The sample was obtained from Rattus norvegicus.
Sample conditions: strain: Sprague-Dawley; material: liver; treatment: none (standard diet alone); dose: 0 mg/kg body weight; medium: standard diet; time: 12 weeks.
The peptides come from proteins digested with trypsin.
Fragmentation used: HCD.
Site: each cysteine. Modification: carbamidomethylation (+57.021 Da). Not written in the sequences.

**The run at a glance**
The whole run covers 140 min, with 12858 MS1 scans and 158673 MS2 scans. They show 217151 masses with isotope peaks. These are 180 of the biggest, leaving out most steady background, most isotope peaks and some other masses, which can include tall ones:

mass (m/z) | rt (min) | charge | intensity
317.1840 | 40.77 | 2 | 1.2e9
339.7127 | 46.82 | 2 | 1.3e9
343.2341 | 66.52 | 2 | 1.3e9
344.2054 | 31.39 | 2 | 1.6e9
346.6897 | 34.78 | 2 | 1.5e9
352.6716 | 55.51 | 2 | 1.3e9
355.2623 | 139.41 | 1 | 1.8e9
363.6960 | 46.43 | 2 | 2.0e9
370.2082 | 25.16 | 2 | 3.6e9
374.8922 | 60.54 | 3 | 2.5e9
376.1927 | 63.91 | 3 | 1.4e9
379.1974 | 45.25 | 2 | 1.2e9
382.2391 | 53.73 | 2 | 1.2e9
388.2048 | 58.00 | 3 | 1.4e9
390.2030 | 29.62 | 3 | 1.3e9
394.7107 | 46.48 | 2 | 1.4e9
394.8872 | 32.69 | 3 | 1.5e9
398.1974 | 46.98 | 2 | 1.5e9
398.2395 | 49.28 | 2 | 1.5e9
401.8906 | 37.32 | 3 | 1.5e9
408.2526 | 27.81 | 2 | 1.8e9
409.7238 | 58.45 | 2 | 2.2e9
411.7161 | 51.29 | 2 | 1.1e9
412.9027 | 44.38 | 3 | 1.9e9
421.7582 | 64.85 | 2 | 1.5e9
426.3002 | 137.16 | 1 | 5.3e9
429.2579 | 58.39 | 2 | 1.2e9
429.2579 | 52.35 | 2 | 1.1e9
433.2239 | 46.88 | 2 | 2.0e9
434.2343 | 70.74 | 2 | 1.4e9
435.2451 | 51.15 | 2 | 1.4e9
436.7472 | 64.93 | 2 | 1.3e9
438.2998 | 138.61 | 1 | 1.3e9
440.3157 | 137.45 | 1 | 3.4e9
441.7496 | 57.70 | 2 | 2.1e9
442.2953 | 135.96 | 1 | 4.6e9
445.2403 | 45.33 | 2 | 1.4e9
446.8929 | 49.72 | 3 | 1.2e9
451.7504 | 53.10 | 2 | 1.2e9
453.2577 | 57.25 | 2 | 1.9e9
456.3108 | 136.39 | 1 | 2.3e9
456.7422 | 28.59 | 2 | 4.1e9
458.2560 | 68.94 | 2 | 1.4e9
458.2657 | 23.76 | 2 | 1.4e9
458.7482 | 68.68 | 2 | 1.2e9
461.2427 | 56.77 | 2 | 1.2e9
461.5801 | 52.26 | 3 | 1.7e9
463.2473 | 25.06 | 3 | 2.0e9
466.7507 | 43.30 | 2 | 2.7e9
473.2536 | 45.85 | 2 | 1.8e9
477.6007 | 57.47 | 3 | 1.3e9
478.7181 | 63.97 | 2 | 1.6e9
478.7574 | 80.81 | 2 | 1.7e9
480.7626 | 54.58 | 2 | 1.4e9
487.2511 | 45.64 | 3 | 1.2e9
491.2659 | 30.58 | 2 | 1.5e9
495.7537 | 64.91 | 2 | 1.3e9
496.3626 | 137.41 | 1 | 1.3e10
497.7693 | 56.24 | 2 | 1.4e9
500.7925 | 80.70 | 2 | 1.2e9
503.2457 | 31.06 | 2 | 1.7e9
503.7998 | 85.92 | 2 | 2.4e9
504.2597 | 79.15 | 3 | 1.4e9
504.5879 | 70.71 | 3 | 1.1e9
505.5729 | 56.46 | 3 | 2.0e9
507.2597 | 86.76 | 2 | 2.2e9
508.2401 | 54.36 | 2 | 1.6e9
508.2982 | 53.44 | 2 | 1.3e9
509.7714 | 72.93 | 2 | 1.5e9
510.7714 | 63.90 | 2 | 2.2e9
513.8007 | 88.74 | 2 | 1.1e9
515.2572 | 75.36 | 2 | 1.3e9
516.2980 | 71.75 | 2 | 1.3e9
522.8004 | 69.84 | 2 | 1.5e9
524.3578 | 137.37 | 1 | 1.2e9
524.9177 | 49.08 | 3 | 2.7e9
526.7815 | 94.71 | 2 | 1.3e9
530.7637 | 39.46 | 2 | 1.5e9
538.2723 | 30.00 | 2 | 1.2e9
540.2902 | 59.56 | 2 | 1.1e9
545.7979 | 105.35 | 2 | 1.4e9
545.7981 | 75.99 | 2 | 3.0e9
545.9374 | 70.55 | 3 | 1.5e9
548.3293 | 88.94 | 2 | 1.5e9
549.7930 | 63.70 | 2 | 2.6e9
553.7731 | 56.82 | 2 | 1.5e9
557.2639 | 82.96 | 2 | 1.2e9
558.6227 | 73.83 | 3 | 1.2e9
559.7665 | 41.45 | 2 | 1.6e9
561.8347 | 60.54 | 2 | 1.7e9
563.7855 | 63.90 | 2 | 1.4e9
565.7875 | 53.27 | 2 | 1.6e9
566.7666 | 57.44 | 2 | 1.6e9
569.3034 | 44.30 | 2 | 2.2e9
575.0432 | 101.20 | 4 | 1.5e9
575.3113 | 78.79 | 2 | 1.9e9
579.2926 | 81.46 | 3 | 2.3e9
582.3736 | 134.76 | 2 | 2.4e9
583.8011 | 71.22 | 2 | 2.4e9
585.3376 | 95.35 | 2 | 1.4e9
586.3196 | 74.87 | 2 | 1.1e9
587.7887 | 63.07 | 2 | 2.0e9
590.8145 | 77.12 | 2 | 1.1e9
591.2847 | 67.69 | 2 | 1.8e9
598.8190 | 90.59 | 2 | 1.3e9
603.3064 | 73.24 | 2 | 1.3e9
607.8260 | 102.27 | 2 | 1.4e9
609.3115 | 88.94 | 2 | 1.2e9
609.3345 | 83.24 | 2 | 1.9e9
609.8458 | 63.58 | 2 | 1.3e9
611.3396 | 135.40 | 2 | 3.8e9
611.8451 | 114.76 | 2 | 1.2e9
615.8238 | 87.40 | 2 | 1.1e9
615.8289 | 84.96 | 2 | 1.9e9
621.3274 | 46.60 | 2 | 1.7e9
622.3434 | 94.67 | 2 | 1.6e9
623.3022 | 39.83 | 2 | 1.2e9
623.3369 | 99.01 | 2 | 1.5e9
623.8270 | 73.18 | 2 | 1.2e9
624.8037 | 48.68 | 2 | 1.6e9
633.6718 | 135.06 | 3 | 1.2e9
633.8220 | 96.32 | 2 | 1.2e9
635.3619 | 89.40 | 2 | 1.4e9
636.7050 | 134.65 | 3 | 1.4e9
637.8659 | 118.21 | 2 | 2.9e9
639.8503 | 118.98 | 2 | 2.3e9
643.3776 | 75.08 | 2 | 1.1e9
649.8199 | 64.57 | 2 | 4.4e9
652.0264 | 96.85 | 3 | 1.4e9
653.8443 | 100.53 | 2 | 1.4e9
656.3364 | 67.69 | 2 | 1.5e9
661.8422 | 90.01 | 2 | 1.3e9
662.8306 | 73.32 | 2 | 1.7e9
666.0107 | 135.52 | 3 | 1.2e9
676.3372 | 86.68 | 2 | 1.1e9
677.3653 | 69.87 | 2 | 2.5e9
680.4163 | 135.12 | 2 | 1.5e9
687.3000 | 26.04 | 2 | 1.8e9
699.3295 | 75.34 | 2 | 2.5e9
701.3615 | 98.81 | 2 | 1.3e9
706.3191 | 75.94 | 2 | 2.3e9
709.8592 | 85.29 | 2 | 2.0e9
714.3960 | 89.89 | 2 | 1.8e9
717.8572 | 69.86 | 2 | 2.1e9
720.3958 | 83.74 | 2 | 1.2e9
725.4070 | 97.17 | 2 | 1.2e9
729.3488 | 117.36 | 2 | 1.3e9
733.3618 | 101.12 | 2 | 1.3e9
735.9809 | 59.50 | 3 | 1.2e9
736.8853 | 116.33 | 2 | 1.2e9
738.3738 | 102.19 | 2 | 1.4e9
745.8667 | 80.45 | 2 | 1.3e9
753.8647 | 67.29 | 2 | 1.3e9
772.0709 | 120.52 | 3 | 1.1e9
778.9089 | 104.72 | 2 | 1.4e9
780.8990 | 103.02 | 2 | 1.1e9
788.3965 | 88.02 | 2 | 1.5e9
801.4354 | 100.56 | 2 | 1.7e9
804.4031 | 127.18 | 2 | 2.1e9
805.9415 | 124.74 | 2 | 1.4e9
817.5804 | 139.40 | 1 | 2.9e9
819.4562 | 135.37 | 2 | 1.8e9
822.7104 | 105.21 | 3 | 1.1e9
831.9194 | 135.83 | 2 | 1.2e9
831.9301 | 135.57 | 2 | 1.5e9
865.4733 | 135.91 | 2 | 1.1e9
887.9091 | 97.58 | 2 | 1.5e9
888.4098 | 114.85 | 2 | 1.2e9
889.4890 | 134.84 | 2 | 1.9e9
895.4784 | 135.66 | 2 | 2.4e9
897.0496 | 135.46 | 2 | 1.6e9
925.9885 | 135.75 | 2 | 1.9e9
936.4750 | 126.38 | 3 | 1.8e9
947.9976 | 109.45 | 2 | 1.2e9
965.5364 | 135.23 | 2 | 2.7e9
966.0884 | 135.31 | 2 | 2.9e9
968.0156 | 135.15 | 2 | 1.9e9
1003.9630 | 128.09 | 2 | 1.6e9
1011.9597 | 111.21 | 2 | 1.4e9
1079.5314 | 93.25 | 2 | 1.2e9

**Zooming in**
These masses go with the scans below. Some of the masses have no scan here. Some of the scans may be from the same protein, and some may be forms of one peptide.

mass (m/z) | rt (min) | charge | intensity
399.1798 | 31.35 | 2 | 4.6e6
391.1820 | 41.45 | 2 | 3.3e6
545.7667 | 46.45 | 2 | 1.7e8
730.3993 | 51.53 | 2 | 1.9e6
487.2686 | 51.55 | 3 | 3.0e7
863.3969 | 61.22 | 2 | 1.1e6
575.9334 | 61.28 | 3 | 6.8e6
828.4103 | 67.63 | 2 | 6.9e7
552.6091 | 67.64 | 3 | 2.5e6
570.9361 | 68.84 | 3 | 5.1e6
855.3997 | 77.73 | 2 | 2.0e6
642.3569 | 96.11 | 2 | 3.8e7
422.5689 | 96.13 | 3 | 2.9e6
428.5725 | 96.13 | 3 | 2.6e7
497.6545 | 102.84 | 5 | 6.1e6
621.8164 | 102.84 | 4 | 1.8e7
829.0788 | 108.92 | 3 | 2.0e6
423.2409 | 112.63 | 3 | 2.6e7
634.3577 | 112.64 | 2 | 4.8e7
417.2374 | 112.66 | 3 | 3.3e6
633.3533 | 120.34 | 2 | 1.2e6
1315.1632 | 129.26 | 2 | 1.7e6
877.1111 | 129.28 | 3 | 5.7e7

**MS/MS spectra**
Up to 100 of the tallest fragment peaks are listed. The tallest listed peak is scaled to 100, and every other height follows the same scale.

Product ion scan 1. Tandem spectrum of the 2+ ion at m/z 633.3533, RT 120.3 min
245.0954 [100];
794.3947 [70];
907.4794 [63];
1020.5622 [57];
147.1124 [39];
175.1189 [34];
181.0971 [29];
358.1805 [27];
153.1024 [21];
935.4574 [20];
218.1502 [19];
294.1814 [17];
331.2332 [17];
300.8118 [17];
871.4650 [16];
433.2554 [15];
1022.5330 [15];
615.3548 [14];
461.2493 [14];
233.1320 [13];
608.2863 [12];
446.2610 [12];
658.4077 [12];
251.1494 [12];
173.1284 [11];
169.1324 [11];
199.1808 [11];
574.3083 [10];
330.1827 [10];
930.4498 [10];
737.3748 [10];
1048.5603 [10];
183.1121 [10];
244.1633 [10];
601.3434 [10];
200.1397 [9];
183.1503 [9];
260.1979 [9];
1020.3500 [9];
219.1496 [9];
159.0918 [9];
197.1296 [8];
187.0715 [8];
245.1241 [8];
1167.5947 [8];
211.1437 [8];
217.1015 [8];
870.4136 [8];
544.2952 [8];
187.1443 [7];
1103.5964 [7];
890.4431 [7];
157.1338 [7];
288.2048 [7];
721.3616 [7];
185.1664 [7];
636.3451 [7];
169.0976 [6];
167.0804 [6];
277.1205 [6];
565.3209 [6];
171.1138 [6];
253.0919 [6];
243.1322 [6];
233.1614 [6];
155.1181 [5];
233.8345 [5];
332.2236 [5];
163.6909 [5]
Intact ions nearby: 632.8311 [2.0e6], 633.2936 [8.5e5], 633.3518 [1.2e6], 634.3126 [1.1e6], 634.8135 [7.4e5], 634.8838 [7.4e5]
Annotated peaks:
| m/z | ion |
|---|---|
| 147.1124 | y_1 |
| 218.1502 | y_2 |
| 331.2332 | y_3 |
| 446.2610 | y_4 |
| 658.4077 | y_6 |
| 461.2493 | b_4 |
| 608.2863 | b_5 |
| 721.3616 | b_6 |
| 935.4574 | b_8 |
| 1048.5603 | b_9 |
| 200.1397 | y_2-H2O |
| 871.4650 | b_8-CH4SO |
| 183.1121 | a_2 |
| 433.2554 | a_4 |
Sequences that fit:
- [-18.0106]-EVLHM[+15.9949]LVDLAK	0.65
Source protein: Glucose-6-phosphate isomerase (Gpi, Q6P6V0), if the peptide is right

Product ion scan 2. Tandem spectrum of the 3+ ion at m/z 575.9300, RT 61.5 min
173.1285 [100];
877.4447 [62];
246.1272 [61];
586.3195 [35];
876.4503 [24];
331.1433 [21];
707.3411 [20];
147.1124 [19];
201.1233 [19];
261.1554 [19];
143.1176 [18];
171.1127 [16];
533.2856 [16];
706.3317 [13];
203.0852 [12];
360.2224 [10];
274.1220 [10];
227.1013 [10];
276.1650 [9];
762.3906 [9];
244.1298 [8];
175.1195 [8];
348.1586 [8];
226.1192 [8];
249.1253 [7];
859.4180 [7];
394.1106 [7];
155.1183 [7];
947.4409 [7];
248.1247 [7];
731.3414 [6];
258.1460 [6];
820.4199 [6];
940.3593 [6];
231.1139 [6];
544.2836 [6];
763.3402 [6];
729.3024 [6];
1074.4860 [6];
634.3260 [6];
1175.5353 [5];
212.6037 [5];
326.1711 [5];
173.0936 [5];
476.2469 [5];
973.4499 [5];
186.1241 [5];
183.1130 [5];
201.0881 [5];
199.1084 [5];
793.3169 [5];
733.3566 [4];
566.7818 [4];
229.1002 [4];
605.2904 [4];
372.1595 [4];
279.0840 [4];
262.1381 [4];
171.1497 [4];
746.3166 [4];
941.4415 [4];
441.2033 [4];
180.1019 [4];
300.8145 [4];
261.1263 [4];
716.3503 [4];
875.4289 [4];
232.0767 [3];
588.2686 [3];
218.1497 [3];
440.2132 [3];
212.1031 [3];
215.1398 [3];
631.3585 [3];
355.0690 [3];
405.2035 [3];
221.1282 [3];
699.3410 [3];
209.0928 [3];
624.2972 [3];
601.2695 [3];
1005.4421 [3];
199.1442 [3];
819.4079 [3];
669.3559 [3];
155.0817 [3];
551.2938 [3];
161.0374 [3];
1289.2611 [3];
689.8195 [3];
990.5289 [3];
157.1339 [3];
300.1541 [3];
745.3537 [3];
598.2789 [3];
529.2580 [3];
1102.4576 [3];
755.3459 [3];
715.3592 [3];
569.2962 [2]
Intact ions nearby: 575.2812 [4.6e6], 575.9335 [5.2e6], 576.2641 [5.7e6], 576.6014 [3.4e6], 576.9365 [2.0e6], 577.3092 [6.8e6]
Annotated peaks:
| m/z | ion |
|---|---|
| 147.1124 | y_1 |
| 261.1554 | y_2 |
| 360.2224 | y_3 |
| 586.3195 | y_5 |
| 733.3566 | y_6 |
| 947.4409 | y_8 |
| 566.7818 | y_10(2+) |
| 624.2972 | y_11(2+) |
| 689.8195 | y_12(2+) |
| 763.3402 | y_13(2+) |
| 201.1233 | b_2 |
| 348.1586 | b_3 |
| 244.1298 | y_2-NH3 |
| 569.2962 | y_5-NH3 |
| 669.3559 | y_6-CH4SO |
| 731.3414 | y_13-CH4SO(2+) |
| 183.1130 | b_2-H2O |
| 173.1285 | a_2 |
| 326.1711 | int(PEV) |
| 394.1106 | int(M[+15.9949]MD) |
| 440.2132 | int(PEVN) |
Sequences that fit:
- SIM[+15.9949]MDGKDVM[+15.9949]PEVNK	0.90
Source protein: Glucose-6-phosphate isomerase (Gpi, Q6P6V0)

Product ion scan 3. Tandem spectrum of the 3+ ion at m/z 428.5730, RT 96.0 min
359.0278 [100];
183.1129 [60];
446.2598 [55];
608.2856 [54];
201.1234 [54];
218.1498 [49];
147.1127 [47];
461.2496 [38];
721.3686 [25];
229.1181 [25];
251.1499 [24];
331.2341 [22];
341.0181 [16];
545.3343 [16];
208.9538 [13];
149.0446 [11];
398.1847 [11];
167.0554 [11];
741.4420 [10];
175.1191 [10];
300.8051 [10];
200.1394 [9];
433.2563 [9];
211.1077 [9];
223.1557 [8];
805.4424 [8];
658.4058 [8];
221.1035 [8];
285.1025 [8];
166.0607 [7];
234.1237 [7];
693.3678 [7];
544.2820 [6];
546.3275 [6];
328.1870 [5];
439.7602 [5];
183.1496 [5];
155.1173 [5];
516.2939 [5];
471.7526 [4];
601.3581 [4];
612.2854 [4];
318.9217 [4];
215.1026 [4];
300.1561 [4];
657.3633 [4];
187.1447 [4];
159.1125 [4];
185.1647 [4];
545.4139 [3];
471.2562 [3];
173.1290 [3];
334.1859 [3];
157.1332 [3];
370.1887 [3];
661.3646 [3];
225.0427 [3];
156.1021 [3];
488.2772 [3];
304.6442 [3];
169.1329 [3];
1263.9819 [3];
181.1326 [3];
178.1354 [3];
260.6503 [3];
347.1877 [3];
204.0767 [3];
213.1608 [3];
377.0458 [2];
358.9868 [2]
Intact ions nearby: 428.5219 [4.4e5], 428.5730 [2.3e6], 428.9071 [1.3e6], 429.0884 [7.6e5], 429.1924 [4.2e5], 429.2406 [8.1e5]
Annotated peaks:
| m/z | ion |
|---|---|
| 147.1127 | y_1 |
| 218.1498 | y_2 |
| 331.2341 | y_3 |
| 446.2598 | y_4 |
| 545.3343 | y_5 |
| 658.4058 | y_6 |
| 805.4424 | y_7 |
| 471.7526 | y_8(2+) |
| 229.1181 | b_2 |
| 370.1887 | b_6(2+) |
| 200.1394 | y_2-H2O |
| 439.7602 | y_8-CH4SO(2+) |
| 211.1077 | b_2-H2O |
| 461.2496 | b_4-H2O |
| 608.2856 | b_5-H2O |
| 304.6442 | b_5-H2O(2+) |
| 721.3686 | b_6-H2O |
| 201.1234 | a_2 |
| 185.1647 | int(VL-CO) |
| 213.1608 | int(VL) |
| 215.1026 | int(VD) |
| 223.1557 | int(LH-CO) |
| 251.1499 | int(LH) |
| 285.1025 | int(HM[+15.9949]) |
| 300.1561 | int(DLA) |
| 328.1870 | int(LVD) |
| 398.1847 | int(LHM[+15.9949]) |
Sequences that fit:
- EVLHM[+15.9949]LVDLAK	0.99
Source protein: Glucose-6-phosphate isomerase (Gpi, Q6P6V0)

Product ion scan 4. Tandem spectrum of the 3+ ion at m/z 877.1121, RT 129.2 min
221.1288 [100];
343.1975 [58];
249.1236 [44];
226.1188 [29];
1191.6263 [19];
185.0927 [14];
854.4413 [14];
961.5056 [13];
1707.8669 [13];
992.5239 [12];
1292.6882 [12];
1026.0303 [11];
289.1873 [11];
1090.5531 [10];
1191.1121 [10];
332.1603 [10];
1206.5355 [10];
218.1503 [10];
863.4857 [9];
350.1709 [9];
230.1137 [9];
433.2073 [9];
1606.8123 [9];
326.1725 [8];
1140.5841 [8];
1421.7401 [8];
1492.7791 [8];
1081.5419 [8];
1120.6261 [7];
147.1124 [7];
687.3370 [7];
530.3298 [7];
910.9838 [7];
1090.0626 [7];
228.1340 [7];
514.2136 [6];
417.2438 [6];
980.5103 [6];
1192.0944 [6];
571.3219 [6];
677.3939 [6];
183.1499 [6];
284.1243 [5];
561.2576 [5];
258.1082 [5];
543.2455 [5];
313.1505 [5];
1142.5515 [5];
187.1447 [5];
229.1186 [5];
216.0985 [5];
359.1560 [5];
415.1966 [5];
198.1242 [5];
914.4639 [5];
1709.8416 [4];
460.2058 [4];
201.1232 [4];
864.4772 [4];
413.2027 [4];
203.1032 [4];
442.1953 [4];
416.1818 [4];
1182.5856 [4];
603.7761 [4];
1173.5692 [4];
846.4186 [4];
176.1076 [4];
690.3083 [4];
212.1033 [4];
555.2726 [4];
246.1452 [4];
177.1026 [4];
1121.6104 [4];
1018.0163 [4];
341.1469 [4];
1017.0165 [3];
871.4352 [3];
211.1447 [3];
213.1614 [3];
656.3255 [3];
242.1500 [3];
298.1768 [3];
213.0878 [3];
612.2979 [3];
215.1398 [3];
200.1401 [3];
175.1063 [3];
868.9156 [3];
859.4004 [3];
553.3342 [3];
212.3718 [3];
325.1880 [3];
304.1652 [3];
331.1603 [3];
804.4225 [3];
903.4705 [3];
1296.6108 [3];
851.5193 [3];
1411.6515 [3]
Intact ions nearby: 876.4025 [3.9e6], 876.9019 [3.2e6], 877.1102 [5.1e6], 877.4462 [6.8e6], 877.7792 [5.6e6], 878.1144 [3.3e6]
Annotated peaks:
| m/z | ion |
|---|---|
| 147.1124 | y_1 |
| 218.1503 | y_2 |
| 289.1873 | y_3 |
| 417.2438 | y_4 |
| 530.3298 | y_5 |
| 677.3939 | y_6 |
| 863.4857 | y_7 |
| 992.5239 | y_8 |
| 1120.6261 | y_9 |
| 1292.6882 | y_11 |
| 1421.7401 | y_12 |
| 1492.7791 | y_13 |
| 1606.8123 | y_14 |
| 1707.8669 | y_15 |
| 854.4413 | y_15(2+) |
| 910.9838 | y_16(2+) |
| 961.5056 | y_17(2+) |
| 1026.0303 | y_18(2+) |
| 1090.0626 | y_19(2+) |
| 1140.5841 | y_20(2+) |
| 1191.1121 | y_21(2+) |
| 249.1236 | b_2 |
| 350.1709 | b_3 |
| 200.1401 | y_2-H2O |
| 201.1232 | y_2-NH3 |
| 1017.0165 | y_18-H2O(2+) |
| 1081.5419 | y_19-NH3(2+) |
| 1182.5856 | y_21-NH3(2+) |
| 332.1603 | b_3-H2O |
| 433.2073 | b_4-H2O |
| 561.2576 | b_5-H2O |
| 690.3083 | b_6-H2O |
| 221.1288 | a_2 |
| 871.4352 | parent-NH3(3+) |
| 175.1063 | int(TT-CO) |
| 185.0927 | int(TT-H2O) |
| 187.1447 | int(TI-CO) |
| 203.1032 | int(TT) |
| 212.1033 | int(TQ-H2O) |
| 215.1398 | int(TI) |
| 216.0985 | int(TN) |
| 230.1137 | int(TQ) |
| 242.1500 | int(LQ) |
| 258.1082 | int(QE) |
| 313.1505 | int(TTQ-H2O) |
| 331.1603 | int(TTQ) |
| 341.1469 | int(TQE-H2O) |
| 359.1560 | int(TQE) |
| 460.2058 | int(TTQE) |
Sequences that fit:
- TFTTQETITNAETAKEWFLQAAK	0.99
Source protein: Glucose-6-phosphate isomerase (Gpi, Q6P6V0)

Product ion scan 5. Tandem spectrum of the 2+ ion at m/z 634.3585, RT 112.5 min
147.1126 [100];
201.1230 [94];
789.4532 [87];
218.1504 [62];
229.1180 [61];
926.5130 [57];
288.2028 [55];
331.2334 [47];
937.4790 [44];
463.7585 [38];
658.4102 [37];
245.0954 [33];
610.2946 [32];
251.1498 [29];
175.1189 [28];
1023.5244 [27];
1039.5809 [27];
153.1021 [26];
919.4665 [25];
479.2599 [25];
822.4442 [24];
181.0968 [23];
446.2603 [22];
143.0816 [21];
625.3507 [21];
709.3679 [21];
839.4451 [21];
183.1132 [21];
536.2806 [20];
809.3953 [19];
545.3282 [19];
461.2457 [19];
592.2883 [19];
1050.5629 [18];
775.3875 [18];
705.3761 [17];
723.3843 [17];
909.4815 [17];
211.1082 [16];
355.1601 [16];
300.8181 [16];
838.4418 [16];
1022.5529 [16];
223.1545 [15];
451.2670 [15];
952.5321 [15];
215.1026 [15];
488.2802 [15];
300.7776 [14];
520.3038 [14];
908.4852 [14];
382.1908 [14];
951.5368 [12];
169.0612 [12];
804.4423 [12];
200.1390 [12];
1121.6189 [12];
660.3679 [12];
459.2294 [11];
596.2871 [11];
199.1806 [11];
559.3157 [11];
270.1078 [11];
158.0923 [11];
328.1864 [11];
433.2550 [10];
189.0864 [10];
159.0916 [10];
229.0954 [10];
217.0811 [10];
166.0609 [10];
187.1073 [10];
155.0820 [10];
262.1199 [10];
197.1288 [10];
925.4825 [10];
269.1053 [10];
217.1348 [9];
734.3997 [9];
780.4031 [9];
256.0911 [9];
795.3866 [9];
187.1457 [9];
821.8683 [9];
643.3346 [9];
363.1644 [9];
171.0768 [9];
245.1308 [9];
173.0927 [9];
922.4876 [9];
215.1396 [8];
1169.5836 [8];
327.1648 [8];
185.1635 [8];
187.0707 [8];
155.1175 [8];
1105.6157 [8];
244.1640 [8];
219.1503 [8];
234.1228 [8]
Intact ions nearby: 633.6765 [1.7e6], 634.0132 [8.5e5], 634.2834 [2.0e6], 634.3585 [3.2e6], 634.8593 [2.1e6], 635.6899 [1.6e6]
Relative to scan 3, the neutral mass is about 15.99 Da lighter. Shared peaks include that scan's b_2, y_1, y_2, y_3, y_4, y_5 and y_6. Shifted by that mass, divided by the ion's charge: scan 3's y_7 to 789.4532, y_8(2+) to 463.7585.
Annotated peaks:
| m/z | ion |
|---|---|
| 147.1126 | y_1 |
| 218.1504 | y_2 |
| 331.2334 | y_3 |
| 446.2603 | y_4 |
| 545.3282 | y_5 |
| 658.4102 | y_6 |
| 789.4532 | y_7 |
| 926.5130 | y_8 |
| 463.7585 | y_8(2+) |
| 520.3038 | y_9(2+) |
| 229.1180 | b_2 |
| 479.2599 | b_4 |
| 610.2946 | b_5 |
| 723.3843 | b_6 |
| 937.4790 | b_8 |
| 1050.5629 | b_9 |
| 200.1390 | y_2-H2O |
| 909.4815 | y_8-NH3 |
| 211.1082 | b_2-H2O |
| 461.2457 | b_4-H2O |
| 592.2883 | b_5-H2O |
| 705.3761 | b_6-H2O |
| 804.4423 | b_7-H2O |
| 919.4665 | b_8-H2O |
| 201.1230 | a_2 |
| 451.2670 | a_4 |
| 625.3507 | parent-H2O(2+) |
| 187.1073 | int(VD-CO) |
| 215.1026 | int(VD) |
| 217.1348 | int(ML-CO) |
| 223.1545 | int(LH-CO) |
| 245.1308 | int(ML) |
| 251.1498 | int(LH) |
| 269.1053 | int(HM) |
| 328.1864 | int(LVD) |
| 382.1908 | int(LHM) |
| 459.2294 | int(MLVD) |
Sequences that fit:
- EVLHMLVDLAK	0.99
Source protein: Glucose-6-phosphate isomerase (Gpi, Q6P6V0)

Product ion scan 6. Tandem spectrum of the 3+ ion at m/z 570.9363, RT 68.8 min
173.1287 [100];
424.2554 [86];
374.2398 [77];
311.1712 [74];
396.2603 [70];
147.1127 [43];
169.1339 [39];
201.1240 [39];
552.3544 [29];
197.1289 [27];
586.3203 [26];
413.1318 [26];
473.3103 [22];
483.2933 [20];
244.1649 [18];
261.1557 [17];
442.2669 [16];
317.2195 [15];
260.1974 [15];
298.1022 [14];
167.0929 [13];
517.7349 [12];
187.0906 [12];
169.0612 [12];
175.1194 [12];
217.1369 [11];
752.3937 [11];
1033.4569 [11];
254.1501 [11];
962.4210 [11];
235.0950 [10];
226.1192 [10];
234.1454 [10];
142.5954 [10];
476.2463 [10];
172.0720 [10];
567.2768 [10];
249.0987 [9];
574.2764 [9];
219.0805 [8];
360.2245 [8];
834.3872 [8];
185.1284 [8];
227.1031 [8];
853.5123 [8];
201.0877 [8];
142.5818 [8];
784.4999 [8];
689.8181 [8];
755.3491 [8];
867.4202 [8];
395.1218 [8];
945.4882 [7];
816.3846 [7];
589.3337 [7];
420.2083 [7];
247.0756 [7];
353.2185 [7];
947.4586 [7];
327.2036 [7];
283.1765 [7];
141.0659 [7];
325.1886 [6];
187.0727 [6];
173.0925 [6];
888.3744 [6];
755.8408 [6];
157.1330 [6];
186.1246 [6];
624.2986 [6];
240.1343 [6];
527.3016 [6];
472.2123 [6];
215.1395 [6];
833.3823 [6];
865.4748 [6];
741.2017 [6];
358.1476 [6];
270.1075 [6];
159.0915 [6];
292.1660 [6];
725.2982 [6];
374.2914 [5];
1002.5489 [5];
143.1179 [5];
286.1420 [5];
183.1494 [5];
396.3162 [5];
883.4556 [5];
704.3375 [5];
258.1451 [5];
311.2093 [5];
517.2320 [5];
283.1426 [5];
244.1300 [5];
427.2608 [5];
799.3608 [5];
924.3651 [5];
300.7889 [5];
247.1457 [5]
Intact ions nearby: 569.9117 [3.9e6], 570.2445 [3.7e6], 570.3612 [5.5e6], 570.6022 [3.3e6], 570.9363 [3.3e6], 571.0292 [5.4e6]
Annotated peaks:
| m/z | ion |
|---|---|
| 147.1127 | y_1 |
| 261.1557 | y_2 |
| 360.2245 | y_3 |
| 586.3203 | y_5 |
| 947.4586 | y_8 |
| 624.2986 | y_11(2+) |
| 689.8181 | y_12(2+) |
| 755.3491 | y_13(2+) |
| 201.1240 | b_2 |
| 244.1300 | y_2-NH3 |
| 883.4556 | y_8-CH4SO |
| 173.1287 | a_2 |
Sequences that fit:
- SIMMDGKDVM[+15.9949]PEVNK selected as M+1	0.98
Source protein: Glucose-6-phosphate isomerase (Gpi, Q6P6V0)

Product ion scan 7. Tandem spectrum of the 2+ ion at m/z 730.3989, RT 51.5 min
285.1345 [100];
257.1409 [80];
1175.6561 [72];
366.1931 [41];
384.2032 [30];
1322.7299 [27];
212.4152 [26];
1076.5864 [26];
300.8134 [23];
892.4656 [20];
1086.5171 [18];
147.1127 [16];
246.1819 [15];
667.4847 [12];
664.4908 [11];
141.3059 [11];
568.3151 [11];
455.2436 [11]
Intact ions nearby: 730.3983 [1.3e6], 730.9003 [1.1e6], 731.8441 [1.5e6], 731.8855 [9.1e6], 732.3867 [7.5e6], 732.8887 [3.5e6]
Annotated peaks:
| m/z | ion |
|---|---|
| 147.1127 | y_1 |
| 246.1819 | y_2 |
| 892.4656 | y_8 |
| 1076.5864 | y_10 |
| 1175.6561 | y_11 |
| 1322.7299 | y_12 |
| 285.1345 | b_2 |
| 384.2032 | b_3 |
| 455.2436 | b_4 |
| 568.3151 | b_5 |
| 1086.5171 | b_10 |
| 366.1931 | b_3-H2O |
| 257.1409 | a_2 |
Sequences that fit:
- HFVALSTNTDKVK	0.99
Source protein: Glucose-6-phosphate isomerase (Gpi, Q6P6V0)

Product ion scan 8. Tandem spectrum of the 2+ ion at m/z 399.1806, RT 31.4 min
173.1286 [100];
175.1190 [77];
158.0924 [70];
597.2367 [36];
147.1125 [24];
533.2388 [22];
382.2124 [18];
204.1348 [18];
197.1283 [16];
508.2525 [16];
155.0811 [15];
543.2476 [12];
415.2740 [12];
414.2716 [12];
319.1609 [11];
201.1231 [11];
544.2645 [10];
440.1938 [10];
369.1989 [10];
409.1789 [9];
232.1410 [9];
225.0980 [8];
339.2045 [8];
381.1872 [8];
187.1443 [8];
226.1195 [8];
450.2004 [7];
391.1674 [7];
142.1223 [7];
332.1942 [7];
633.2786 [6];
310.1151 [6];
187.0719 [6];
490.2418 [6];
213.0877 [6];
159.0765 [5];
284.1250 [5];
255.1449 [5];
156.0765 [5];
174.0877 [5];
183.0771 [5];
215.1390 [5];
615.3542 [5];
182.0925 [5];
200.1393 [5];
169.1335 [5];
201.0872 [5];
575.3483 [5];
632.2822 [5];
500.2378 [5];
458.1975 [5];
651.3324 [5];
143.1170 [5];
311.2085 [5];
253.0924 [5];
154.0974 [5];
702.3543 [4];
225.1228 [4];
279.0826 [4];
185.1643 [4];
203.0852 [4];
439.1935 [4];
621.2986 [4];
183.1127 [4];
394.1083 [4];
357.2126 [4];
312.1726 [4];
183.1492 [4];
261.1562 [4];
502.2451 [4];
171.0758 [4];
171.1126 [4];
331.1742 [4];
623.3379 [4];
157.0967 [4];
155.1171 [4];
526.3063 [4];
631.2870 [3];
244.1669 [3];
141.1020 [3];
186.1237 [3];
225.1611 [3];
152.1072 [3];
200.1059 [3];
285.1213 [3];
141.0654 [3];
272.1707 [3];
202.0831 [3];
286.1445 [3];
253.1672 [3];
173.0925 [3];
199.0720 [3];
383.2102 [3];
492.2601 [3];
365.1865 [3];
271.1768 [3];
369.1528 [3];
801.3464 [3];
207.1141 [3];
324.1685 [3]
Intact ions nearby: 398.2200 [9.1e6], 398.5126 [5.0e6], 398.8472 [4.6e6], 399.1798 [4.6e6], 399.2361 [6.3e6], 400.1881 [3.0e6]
Annotated peaks:
| m/z | ion |
|---|---|
| 147.1125 | y_1 |
| 204.1348 | y_2 |
| 319.1609 | y_3 |
| 450.2004 | y_4 |
| 597.2367 | y_5 |
| 201.1231 | b_2 |
| 186.1237 | y_2-H2O |
| 533.2388 | y_5-CH4SO |
| 183.1127 | b_2-H2O |
| 173.1286 | a_2 |
| 394.1083 | int(M[+15.9949]MD) |
Sequences that fit:
- SIM[+15.9949]MDGK	0.90
- SIMM[+15.9949]DGK	0.05
The doubt is over which residue is modified.
Source protein: Glucose-6-phosphate isomerase (Gpi, Q6P6V0)

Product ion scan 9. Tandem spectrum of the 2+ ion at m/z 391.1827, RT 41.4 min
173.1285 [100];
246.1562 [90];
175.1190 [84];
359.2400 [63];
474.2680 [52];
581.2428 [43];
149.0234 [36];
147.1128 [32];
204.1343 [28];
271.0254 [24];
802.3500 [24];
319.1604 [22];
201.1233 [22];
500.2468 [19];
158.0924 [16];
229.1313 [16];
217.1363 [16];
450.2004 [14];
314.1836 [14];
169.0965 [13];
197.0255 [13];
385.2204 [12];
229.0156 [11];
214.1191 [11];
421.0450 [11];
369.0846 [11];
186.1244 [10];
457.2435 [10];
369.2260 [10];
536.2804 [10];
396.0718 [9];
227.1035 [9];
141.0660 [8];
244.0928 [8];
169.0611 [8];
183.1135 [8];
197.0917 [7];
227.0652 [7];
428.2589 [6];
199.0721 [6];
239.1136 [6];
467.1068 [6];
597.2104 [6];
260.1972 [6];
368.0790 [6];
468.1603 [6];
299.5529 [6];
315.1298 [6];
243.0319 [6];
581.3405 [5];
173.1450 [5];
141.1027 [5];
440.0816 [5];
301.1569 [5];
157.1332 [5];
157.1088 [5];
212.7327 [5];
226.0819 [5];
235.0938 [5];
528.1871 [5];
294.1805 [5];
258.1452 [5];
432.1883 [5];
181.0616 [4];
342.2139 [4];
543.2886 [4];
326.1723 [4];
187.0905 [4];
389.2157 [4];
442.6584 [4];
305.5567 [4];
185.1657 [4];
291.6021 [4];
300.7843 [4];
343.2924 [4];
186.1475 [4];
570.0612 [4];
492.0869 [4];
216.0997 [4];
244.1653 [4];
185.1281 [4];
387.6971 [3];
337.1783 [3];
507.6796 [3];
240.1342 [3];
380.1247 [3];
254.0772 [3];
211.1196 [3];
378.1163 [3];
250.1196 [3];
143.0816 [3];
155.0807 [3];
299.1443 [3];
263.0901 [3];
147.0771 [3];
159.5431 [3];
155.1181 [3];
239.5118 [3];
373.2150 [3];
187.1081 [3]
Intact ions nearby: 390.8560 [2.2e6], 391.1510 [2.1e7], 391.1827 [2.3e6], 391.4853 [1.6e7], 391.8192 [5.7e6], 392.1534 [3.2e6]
Compared with scan 8, this peptide measures about 16.00 Da lighter. Shared peaks include scan 8's b_2, y_1, y_2, y_3 and y_4. Shifted by that mass: that scan's y_5 to 581.2428.
Annotated peaks:
| m/z | ion |
|---|---|
| 147.1128 | y_1 |
| 204.1343 | y_2 |
| 319.1604 | y_3 |
| 450.2004 | y_4 |
| 581.2428 | y_5 |
| 201.1233 | b_2 |
| 186.1244 | y_2-H2O |
| 187.1081 | y_2-NH3 |
| 432.1883 | y_4-H2O |
| 183.1135 | b_2-H2O |
| 173.1285 | a_2 |
| 378.1163 | int(MMD) |
Sequences that fit:
- SIMMDGK	0.98
Source protein: Glucose-6-phosphate isomerase (Gpi, Q6P6V0)

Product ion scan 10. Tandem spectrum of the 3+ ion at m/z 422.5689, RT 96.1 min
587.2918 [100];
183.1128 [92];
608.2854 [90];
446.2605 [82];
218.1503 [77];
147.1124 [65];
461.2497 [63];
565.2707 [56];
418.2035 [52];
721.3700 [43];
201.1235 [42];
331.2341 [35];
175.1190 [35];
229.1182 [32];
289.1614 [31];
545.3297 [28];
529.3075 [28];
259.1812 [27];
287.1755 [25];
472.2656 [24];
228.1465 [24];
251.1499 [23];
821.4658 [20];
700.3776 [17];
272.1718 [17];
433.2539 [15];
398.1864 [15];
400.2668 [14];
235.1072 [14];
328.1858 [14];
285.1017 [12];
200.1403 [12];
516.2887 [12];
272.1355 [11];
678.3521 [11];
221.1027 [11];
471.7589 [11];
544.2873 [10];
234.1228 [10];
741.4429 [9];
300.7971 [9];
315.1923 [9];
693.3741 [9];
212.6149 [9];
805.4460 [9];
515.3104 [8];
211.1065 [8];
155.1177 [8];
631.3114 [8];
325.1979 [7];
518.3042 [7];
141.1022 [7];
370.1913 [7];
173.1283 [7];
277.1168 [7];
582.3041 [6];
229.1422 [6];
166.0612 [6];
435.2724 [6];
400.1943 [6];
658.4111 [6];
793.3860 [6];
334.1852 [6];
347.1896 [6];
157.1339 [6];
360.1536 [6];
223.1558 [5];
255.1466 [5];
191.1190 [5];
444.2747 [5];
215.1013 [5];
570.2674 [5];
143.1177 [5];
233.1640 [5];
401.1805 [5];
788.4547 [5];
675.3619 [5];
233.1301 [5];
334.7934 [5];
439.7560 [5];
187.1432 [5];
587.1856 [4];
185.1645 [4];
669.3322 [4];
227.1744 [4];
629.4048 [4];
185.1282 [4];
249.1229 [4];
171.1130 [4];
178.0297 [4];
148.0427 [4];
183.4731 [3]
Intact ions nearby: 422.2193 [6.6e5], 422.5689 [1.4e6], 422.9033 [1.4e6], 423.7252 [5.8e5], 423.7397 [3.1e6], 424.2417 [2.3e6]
Compared with scan 3, this peptide measures about 18.01 Da lighter. Recurring here: that scan's y_1, y_2, y_3, y_4, y_5, y_6, y_7 and y_8(2+). Shifted by that mass: that scan's b_2 to 211.1065.
Annotated peaks:
| m/z | ion |
|---|---|
| 147.1124 | y_1 |
| 218.1503 | y_2 |
| 331.2341 | y_3 |
| 446.2605 | y_4 |
| 545.3297 | y_5 |
| 658.4111 | y_6 |
| 805.4460 | y_7 |
| 471.7589 | y_8(2+) |
| 211.1065 | b_2 |
| 461.2497 | b_4 |
| 608.2854 | b_5 |
| 721.3700 | b_6 |
| 200.1403 | y_2-H2O |
| 201.1235 | y_2-NH3 |
| 439.7560 | y_8-CH4SO(2+) |
| 544.2873 | b_5-CH4SO |
| 183.1128 | a_2 |
| 433.2539 | a_4 |
| 693.3741 | a_6 |
| 157.1339 | int(LA-CO) |
| 185.1282 | int(LA) |
| 215.1013 | int(VD) |
| 223.1558 | int(LH-CO) |
| 229.1182 | int(DL) |
| 251.1499 | int(LH) |
| 285.1017 | int(HM[+15.9949]) |
| 328.1858 | int(LVD) |
| 398.1864 | int(LHM[+15.9949]) |
Sequences that fit:
- [-18.0106]-EVLHM[+15.9949]LVDLAK	0.70
Source protein: Glucose-6-phosphate isomerase (Gpi, Q6P6V0), if the peptide is right

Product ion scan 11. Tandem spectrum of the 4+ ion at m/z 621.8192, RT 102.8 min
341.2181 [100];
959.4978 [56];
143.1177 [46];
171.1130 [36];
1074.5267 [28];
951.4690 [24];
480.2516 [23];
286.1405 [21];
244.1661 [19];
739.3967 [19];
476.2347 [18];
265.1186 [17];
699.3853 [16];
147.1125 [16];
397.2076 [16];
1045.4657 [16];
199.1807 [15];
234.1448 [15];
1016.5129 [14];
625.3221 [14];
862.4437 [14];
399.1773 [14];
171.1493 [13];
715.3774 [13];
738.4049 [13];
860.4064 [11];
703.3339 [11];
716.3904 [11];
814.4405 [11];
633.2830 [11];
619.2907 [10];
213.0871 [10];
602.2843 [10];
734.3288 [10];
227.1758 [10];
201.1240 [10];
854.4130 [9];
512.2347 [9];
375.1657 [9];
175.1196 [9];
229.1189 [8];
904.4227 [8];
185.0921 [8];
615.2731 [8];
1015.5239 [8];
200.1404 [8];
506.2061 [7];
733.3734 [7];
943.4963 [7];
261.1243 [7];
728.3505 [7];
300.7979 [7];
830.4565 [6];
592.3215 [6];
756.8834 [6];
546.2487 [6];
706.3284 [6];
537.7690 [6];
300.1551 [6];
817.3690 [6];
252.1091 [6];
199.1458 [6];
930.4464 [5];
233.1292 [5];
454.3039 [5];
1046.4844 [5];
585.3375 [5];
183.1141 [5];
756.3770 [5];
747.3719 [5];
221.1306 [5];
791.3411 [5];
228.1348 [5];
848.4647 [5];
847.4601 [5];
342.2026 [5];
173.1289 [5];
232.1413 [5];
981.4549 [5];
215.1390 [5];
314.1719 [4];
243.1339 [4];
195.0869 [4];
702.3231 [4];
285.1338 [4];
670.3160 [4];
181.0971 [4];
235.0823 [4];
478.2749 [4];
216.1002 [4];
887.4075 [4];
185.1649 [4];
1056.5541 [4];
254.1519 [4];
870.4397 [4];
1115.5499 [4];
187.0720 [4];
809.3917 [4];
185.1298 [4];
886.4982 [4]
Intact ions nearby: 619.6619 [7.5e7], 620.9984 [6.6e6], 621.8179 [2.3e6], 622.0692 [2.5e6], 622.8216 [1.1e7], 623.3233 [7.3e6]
Annotated peaks:
| m/z | ion |
|---|---|
| 147.1125 | y_1 |
| 234.1448 | y_2 |
| 397.2076 | y_3 |
| 512.2347 | y_4 |
| 625.3221 | y_5 |
| 738.4049 | y_6 |
| 756.3770 | y_13(2+) |
| 399.1773 | b_3 |
| 546.2487 | b_4 |
| 633.2830 | b_5 |
| 860.4064 | b_7 |
| 747.3719 | y_13-H2O(2+) |
| 265.1186 | b_4-NH3(2+) |
| 615.2731 | b_5-H2O |
| 728.3505 | b_6-H2O |
| 756.8834 | y_13(2+) M+1 |
Sequences that fit:
- FNHFSLNLNTNHGHILLDYSK	0.99
Source protein: Glucose-6-phosphate isomerase (Gpi, Q6P6V0)

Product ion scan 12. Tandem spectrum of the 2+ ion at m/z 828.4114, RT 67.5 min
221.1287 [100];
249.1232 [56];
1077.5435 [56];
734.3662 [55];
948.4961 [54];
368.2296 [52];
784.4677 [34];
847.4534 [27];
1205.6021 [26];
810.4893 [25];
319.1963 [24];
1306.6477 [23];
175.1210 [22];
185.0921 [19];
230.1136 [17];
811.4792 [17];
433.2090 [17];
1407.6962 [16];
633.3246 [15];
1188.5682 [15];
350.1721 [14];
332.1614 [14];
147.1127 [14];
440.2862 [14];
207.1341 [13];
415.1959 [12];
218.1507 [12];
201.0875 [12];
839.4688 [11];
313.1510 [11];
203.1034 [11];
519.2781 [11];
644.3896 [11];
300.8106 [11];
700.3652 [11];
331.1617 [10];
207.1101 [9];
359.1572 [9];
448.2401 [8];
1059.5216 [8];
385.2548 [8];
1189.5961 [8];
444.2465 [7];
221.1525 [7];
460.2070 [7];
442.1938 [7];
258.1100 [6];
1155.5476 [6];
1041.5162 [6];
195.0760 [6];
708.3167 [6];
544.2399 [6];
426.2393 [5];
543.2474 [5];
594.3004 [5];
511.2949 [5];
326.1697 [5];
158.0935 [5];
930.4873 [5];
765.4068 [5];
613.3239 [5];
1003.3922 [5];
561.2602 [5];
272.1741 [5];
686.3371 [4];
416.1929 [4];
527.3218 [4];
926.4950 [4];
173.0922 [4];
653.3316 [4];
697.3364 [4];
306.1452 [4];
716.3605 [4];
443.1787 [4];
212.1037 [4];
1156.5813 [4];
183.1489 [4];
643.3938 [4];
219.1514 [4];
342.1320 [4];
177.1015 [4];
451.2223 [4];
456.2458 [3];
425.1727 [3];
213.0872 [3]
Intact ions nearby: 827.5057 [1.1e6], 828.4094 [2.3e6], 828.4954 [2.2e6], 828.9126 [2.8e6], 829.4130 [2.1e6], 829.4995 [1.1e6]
Against scan 4, the neutral mass is about 973.51 Da lighter. Shared peaks include that scan's b_2, b_3, y_1 and y_2. Shifted by that mass: that scan's y_12 to 448.2401 (y_4 here), y_13 to 519.2781 (y_5 here), y_15 to 734.3662 (y_7 here).
Annotated peaks:
| m/z | ion |
|---|---|
| 147.1127 | y_1 |
| 218.1507 | y_2 |
| 319.1963 | y_3 |
| 448.2401 | y_4 |
| 519.2781 | y_5 |
| 633.3246 | y_6 |
| 734.3662 | y_7 |
| 847.4534 | y_8 |
| 948.4961 | y_9 |
| 1077.5435 | y_10 |
| 1205.6021 | y_11 |
| 1306.6477 | y_12 |
| 1407.6962 | y_13 |
| 249.1232 | b_2 |
| 350.1721 | b_3 |
| 451.2223 | b_4 |
| 708.3167 | b_6 |
| 716.3605 | y_7-H2O |
| 930.4873 | y_9-H2O |
| 1059.5216 | y_10-H2O |
| 1188.5682 | y_11-NH3 |
| 594.3004 | y_11-H2O(2+) |
| 332.1614 | b_3-H2O |
| 433.2090 | b_4-H2O |
| 561.2602 | b_5-H2O |
| 221.1287 | a_2 |
| 173.0922 | int(TA) |
| 185.0921 | int(TT-H2O) |
| 201.0875 | int(AE) |
| 203.1034 | int(TT) |
| 212.1037 | int(TQ-H2O) |
| 230.1136 | int(TQ) |
| 258.1100 | int(QE) |
| 313.1510 | int(TTQ-H2O) |
| 331.1617 | int(TTQ) |
| 359.1572 | int(TQE) |
| 460.2070 | int(TTQE) |
| 219.1514 | y_2 M+1 |
Sequences that fit:
- TFTTQETITNAETAK	0.99
Source protein: Glucose-6-phosphate isomerase (Gpi, Q6P6V0)

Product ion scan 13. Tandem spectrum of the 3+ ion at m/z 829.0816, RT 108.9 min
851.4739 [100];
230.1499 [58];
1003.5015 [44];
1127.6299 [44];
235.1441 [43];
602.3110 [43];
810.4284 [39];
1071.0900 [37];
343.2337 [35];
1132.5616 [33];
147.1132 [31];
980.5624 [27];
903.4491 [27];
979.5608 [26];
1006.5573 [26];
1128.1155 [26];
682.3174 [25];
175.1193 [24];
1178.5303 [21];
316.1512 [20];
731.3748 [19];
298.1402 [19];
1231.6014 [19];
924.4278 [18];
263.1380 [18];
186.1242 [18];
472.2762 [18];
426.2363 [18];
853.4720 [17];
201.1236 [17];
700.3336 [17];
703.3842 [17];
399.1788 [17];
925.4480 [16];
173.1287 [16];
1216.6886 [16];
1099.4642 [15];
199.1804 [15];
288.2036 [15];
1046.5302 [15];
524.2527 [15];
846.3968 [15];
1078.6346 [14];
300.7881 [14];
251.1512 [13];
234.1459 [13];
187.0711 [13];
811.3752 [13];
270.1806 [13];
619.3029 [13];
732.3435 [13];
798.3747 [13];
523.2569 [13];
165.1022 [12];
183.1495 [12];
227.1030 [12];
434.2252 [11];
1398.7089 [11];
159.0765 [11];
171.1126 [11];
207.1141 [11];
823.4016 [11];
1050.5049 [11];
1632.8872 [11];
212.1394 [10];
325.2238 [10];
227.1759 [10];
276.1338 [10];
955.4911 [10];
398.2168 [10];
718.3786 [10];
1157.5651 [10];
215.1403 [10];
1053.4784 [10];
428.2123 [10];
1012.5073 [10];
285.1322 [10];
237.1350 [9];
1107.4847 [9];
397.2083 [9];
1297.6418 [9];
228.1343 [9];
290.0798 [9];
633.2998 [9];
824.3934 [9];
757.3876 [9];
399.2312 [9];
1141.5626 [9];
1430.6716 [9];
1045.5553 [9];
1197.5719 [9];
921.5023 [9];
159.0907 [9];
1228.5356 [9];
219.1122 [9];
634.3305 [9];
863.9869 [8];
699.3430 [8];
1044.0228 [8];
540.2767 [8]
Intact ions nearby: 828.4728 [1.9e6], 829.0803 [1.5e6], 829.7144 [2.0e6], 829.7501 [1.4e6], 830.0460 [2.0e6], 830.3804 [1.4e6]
Annotated peaks:
| m/z | ion |
|---|---|
| 147.1132 | y_1 |
| 234.1459 | y_2 |
| 397.2083 | y_3 |
| 851.4739 | y_7 |
| 1045.5553 | y_9 |
| 1297.6418 | y_11 |
| 1398.7089 | y_12 |
| 1044.0228 | y_18(2+) |
| 399.1788 | b_3 |
| 955.4911 | b_8-H2O |
| 823.4016 | parent-NH3(3+) |
Sequences that fit:
- FNHFSLNLNTN[+0.9840]HGHILLDYSK	0.45
Source protein: Glucose-6-phosphate isomerase (Gpi, Q6P6V0), if the peptide is right

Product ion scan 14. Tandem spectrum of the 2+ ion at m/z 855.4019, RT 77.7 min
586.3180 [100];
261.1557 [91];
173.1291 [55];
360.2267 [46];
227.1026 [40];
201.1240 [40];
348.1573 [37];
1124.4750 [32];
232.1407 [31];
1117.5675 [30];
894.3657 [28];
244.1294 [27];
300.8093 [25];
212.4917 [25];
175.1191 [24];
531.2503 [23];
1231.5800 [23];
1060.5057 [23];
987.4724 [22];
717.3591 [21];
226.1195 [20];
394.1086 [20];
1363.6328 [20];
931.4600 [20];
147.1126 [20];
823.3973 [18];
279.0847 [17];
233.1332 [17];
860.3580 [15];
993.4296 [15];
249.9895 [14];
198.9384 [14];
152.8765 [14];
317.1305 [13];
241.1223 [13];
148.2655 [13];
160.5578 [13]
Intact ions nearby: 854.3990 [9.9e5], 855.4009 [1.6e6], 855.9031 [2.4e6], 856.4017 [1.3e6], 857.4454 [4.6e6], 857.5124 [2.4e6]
Compared with scan 2, the neutral mass is about 15.98 Da lighter. The peaks in common include scan 2's b_2, b_3, y_1, y_2, y_3 and y_5. Moved by the same mass: scan 2's y_8 to 931.4600.
Annotated peaks:
| m/z | ion |
|---|---|
| 147.1126 | y_1 |
| 261.1557 | y_2 |
| 360.2267 | y_3 |
| 586.3180 | y_5 |
| 717.3591 | y_6 |
| 931.4600 | y_8 |
| 1231.5800 | y_11 |
| 201.1240 | b_2 |
| 348.1573 | b_3 |
| 894.3657 | b_8 |
| 993.4296 | b_9 |
| 1124.4750 | b_10 |
| 244.1294 | y_2-NH3 |
| 173.1291 | a_2 |
| 823.3973 | parent-CH4SO(2+) |
| 227.1026 | int(PE) |
| 279.0847 | int(M[+15.9949]M) |
| 394.1086 | int(M[+15.9949]MD) |
Sequences that fit:
- SIM[+15.9949]MDGKDVMPEVNK	0.90
- SIMM[+15.9949]DGKDVMPEVNK	0.10
The doubt is over which residue is modified.
Source protein: Glucose-6-phosphate isomerase (Gpi, Q6P6V0)

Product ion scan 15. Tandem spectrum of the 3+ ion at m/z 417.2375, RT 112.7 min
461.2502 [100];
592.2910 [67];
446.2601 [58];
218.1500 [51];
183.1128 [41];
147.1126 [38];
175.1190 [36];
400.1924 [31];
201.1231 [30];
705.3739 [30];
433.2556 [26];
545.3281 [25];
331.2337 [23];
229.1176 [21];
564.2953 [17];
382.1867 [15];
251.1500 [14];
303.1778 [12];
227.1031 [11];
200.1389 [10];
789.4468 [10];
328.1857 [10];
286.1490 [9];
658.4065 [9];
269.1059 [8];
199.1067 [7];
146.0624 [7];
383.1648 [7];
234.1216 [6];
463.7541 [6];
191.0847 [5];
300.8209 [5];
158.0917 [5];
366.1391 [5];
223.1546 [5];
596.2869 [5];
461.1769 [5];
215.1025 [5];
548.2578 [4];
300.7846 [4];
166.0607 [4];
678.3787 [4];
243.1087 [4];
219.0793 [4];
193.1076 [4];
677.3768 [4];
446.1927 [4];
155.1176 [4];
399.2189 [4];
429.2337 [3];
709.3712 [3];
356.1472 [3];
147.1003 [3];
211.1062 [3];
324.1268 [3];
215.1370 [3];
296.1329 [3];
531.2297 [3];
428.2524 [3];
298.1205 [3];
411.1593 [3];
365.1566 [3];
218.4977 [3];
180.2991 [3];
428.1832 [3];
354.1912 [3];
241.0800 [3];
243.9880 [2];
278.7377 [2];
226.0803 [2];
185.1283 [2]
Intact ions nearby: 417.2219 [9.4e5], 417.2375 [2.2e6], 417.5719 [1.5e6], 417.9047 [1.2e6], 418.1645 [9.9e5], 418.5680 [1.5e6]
Relative to scan 5, the neutral mass is about 18.01 Da lighter. Recurring here: scan 5's y_1, y_2, y_3, y_4, y_5, y_6, y_7 and y_8(2+). Shifted by that mass: that scan's b_2 to 211.1062, b_4 to 461.2502, b_5 to 592.2910, b_6 to 705.3739.
Annotated peaks:
| m/z | ion |
|---|---|
| 147.1126 | y_1 |
| 218.1500 | y_2 |
| 331.2337 | y_3 |
| 446.2601 | y_4 |
| 545.3281 | y_5 |
| 658.4065 | y_6 |
| 789.4468 | y_7 |
| 463.7541 | y_8(2+) |
| 211.1062 | b_2 |
| 461.2502 | b_4 |
| 592.2910 | b_5 |
| 705.3739 | b_6 |
| 200.1389 | y_2-H2O |
| 201.1231 | y_2-NH3 |
| 428.2524 | y_4-H2O |
| 429.2337 | y_4-NH3 |
| 183.1128 | a_2 |
| 433.2556 | a_4 |
| 564.2953 | a_5 |
| 677.3768 | a_6 |
| 185.1283 | int(LA) |
| 215.1025 | int(VD) |
| 223.1546 | int(LH-CO) |
| 229.1176 | int(DL) |
| 251.1500 | int(LH) |
| 269.1059 | int(HM) |
| 328.1857 | int(LVD) |
Sequences that fit:
- [-18.0106]-EVLHMLVDLAK	0.70
Source protein: Glucose-6-phosphate isomerase (Gpi, Q6P6V0), if the peptide is right

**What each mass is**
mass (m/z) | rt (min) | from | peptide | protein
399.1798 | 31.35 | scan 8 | SIM[+15.9949]MDGK (site uncertain) | Gpi
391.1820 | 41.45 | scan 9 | SIMMDGK | Gpi
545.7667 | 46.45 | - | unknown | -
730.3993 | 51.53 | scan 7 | HFVALSTNTDKVK | Gpi
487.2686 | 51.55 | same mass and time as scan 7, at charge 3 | HFVALSTNTDKVK | Gpi
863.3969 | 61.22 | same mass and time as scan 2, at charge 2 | SIM[+15.9949]MDGKDVM[+15.9949]PEVNK | Gpi
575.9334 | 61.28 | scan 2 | SIM[+15.9949]MDGKDVM[+15.9949]PEVNK | Gpi
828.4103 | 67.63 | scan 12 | TFTTQETITNAETAK | Gpi
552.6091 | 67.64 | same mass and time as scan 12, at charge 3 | TFTTQETITNAETAK | Gpi
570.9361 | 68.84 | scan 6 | SIMMDGKDVM[+15.9949]PEVNK selected as M+1 | Gpi
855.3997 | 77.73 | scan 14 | SIM[+15.9949]MDGKDVMPEVNK (site uncertain) | Gpi
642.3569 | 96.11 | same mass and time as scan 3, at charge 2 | EVLHM[+15.9949]LVDLAK | Gpi
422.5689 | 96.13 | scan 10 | [-18.0106]-EVLHM[+15.9949]LVDLAK (uncertain) | Gpi, if the peptide is right
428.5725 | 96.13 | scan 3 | EVLHM[+15.9949]LVDLAK | Gpi
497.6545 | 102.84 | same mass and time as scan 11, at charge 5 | FNHFSLNLNTNHGHILLDYSK | Gpi
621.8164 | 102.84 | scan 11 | FNHFSLNLNTNHGHILLDYSK | Gpi
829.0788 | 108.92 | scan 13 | FNHFSLNLNTN[+0.9840]HGHILLDYSK (only a guess) | Gpi, if the peptide is right
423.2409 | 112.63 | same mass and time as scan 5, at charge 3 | EVLHMLVDLAK | Gpi
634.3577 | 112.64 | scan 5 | EVLHMLVDLAK | Gpi
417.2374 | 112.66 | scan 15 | [-18.0106]-EVLHMLVDLAK (uncertain) | Gpi, if the peptide is right
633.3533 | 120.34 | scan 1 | [-18.0106]-EVLHM[+15.9949]LVDLAK (uncertain) | Gpi, if the peptide is right
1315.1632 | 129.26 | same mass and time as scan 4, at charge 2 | TFTTQETITNAETAKEWFLQAAK | Gpi
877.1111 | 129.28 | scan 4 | TFTTQETITNAETAKEWFLQAAK | Gpi

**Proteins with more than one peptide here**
- Scans 2, 3, 4, 5, 6, 7, 8, 9, 11, 12 and 14: 7 peptides of Glucose-6-phosphate isomerase (Gpi, Q6P6V0). These scans cover residues 37-57, 63-73, 110-124, 212-234 and 242-254 of its 558 residues. Scans 1, 10, 13 and 15 may belong here too.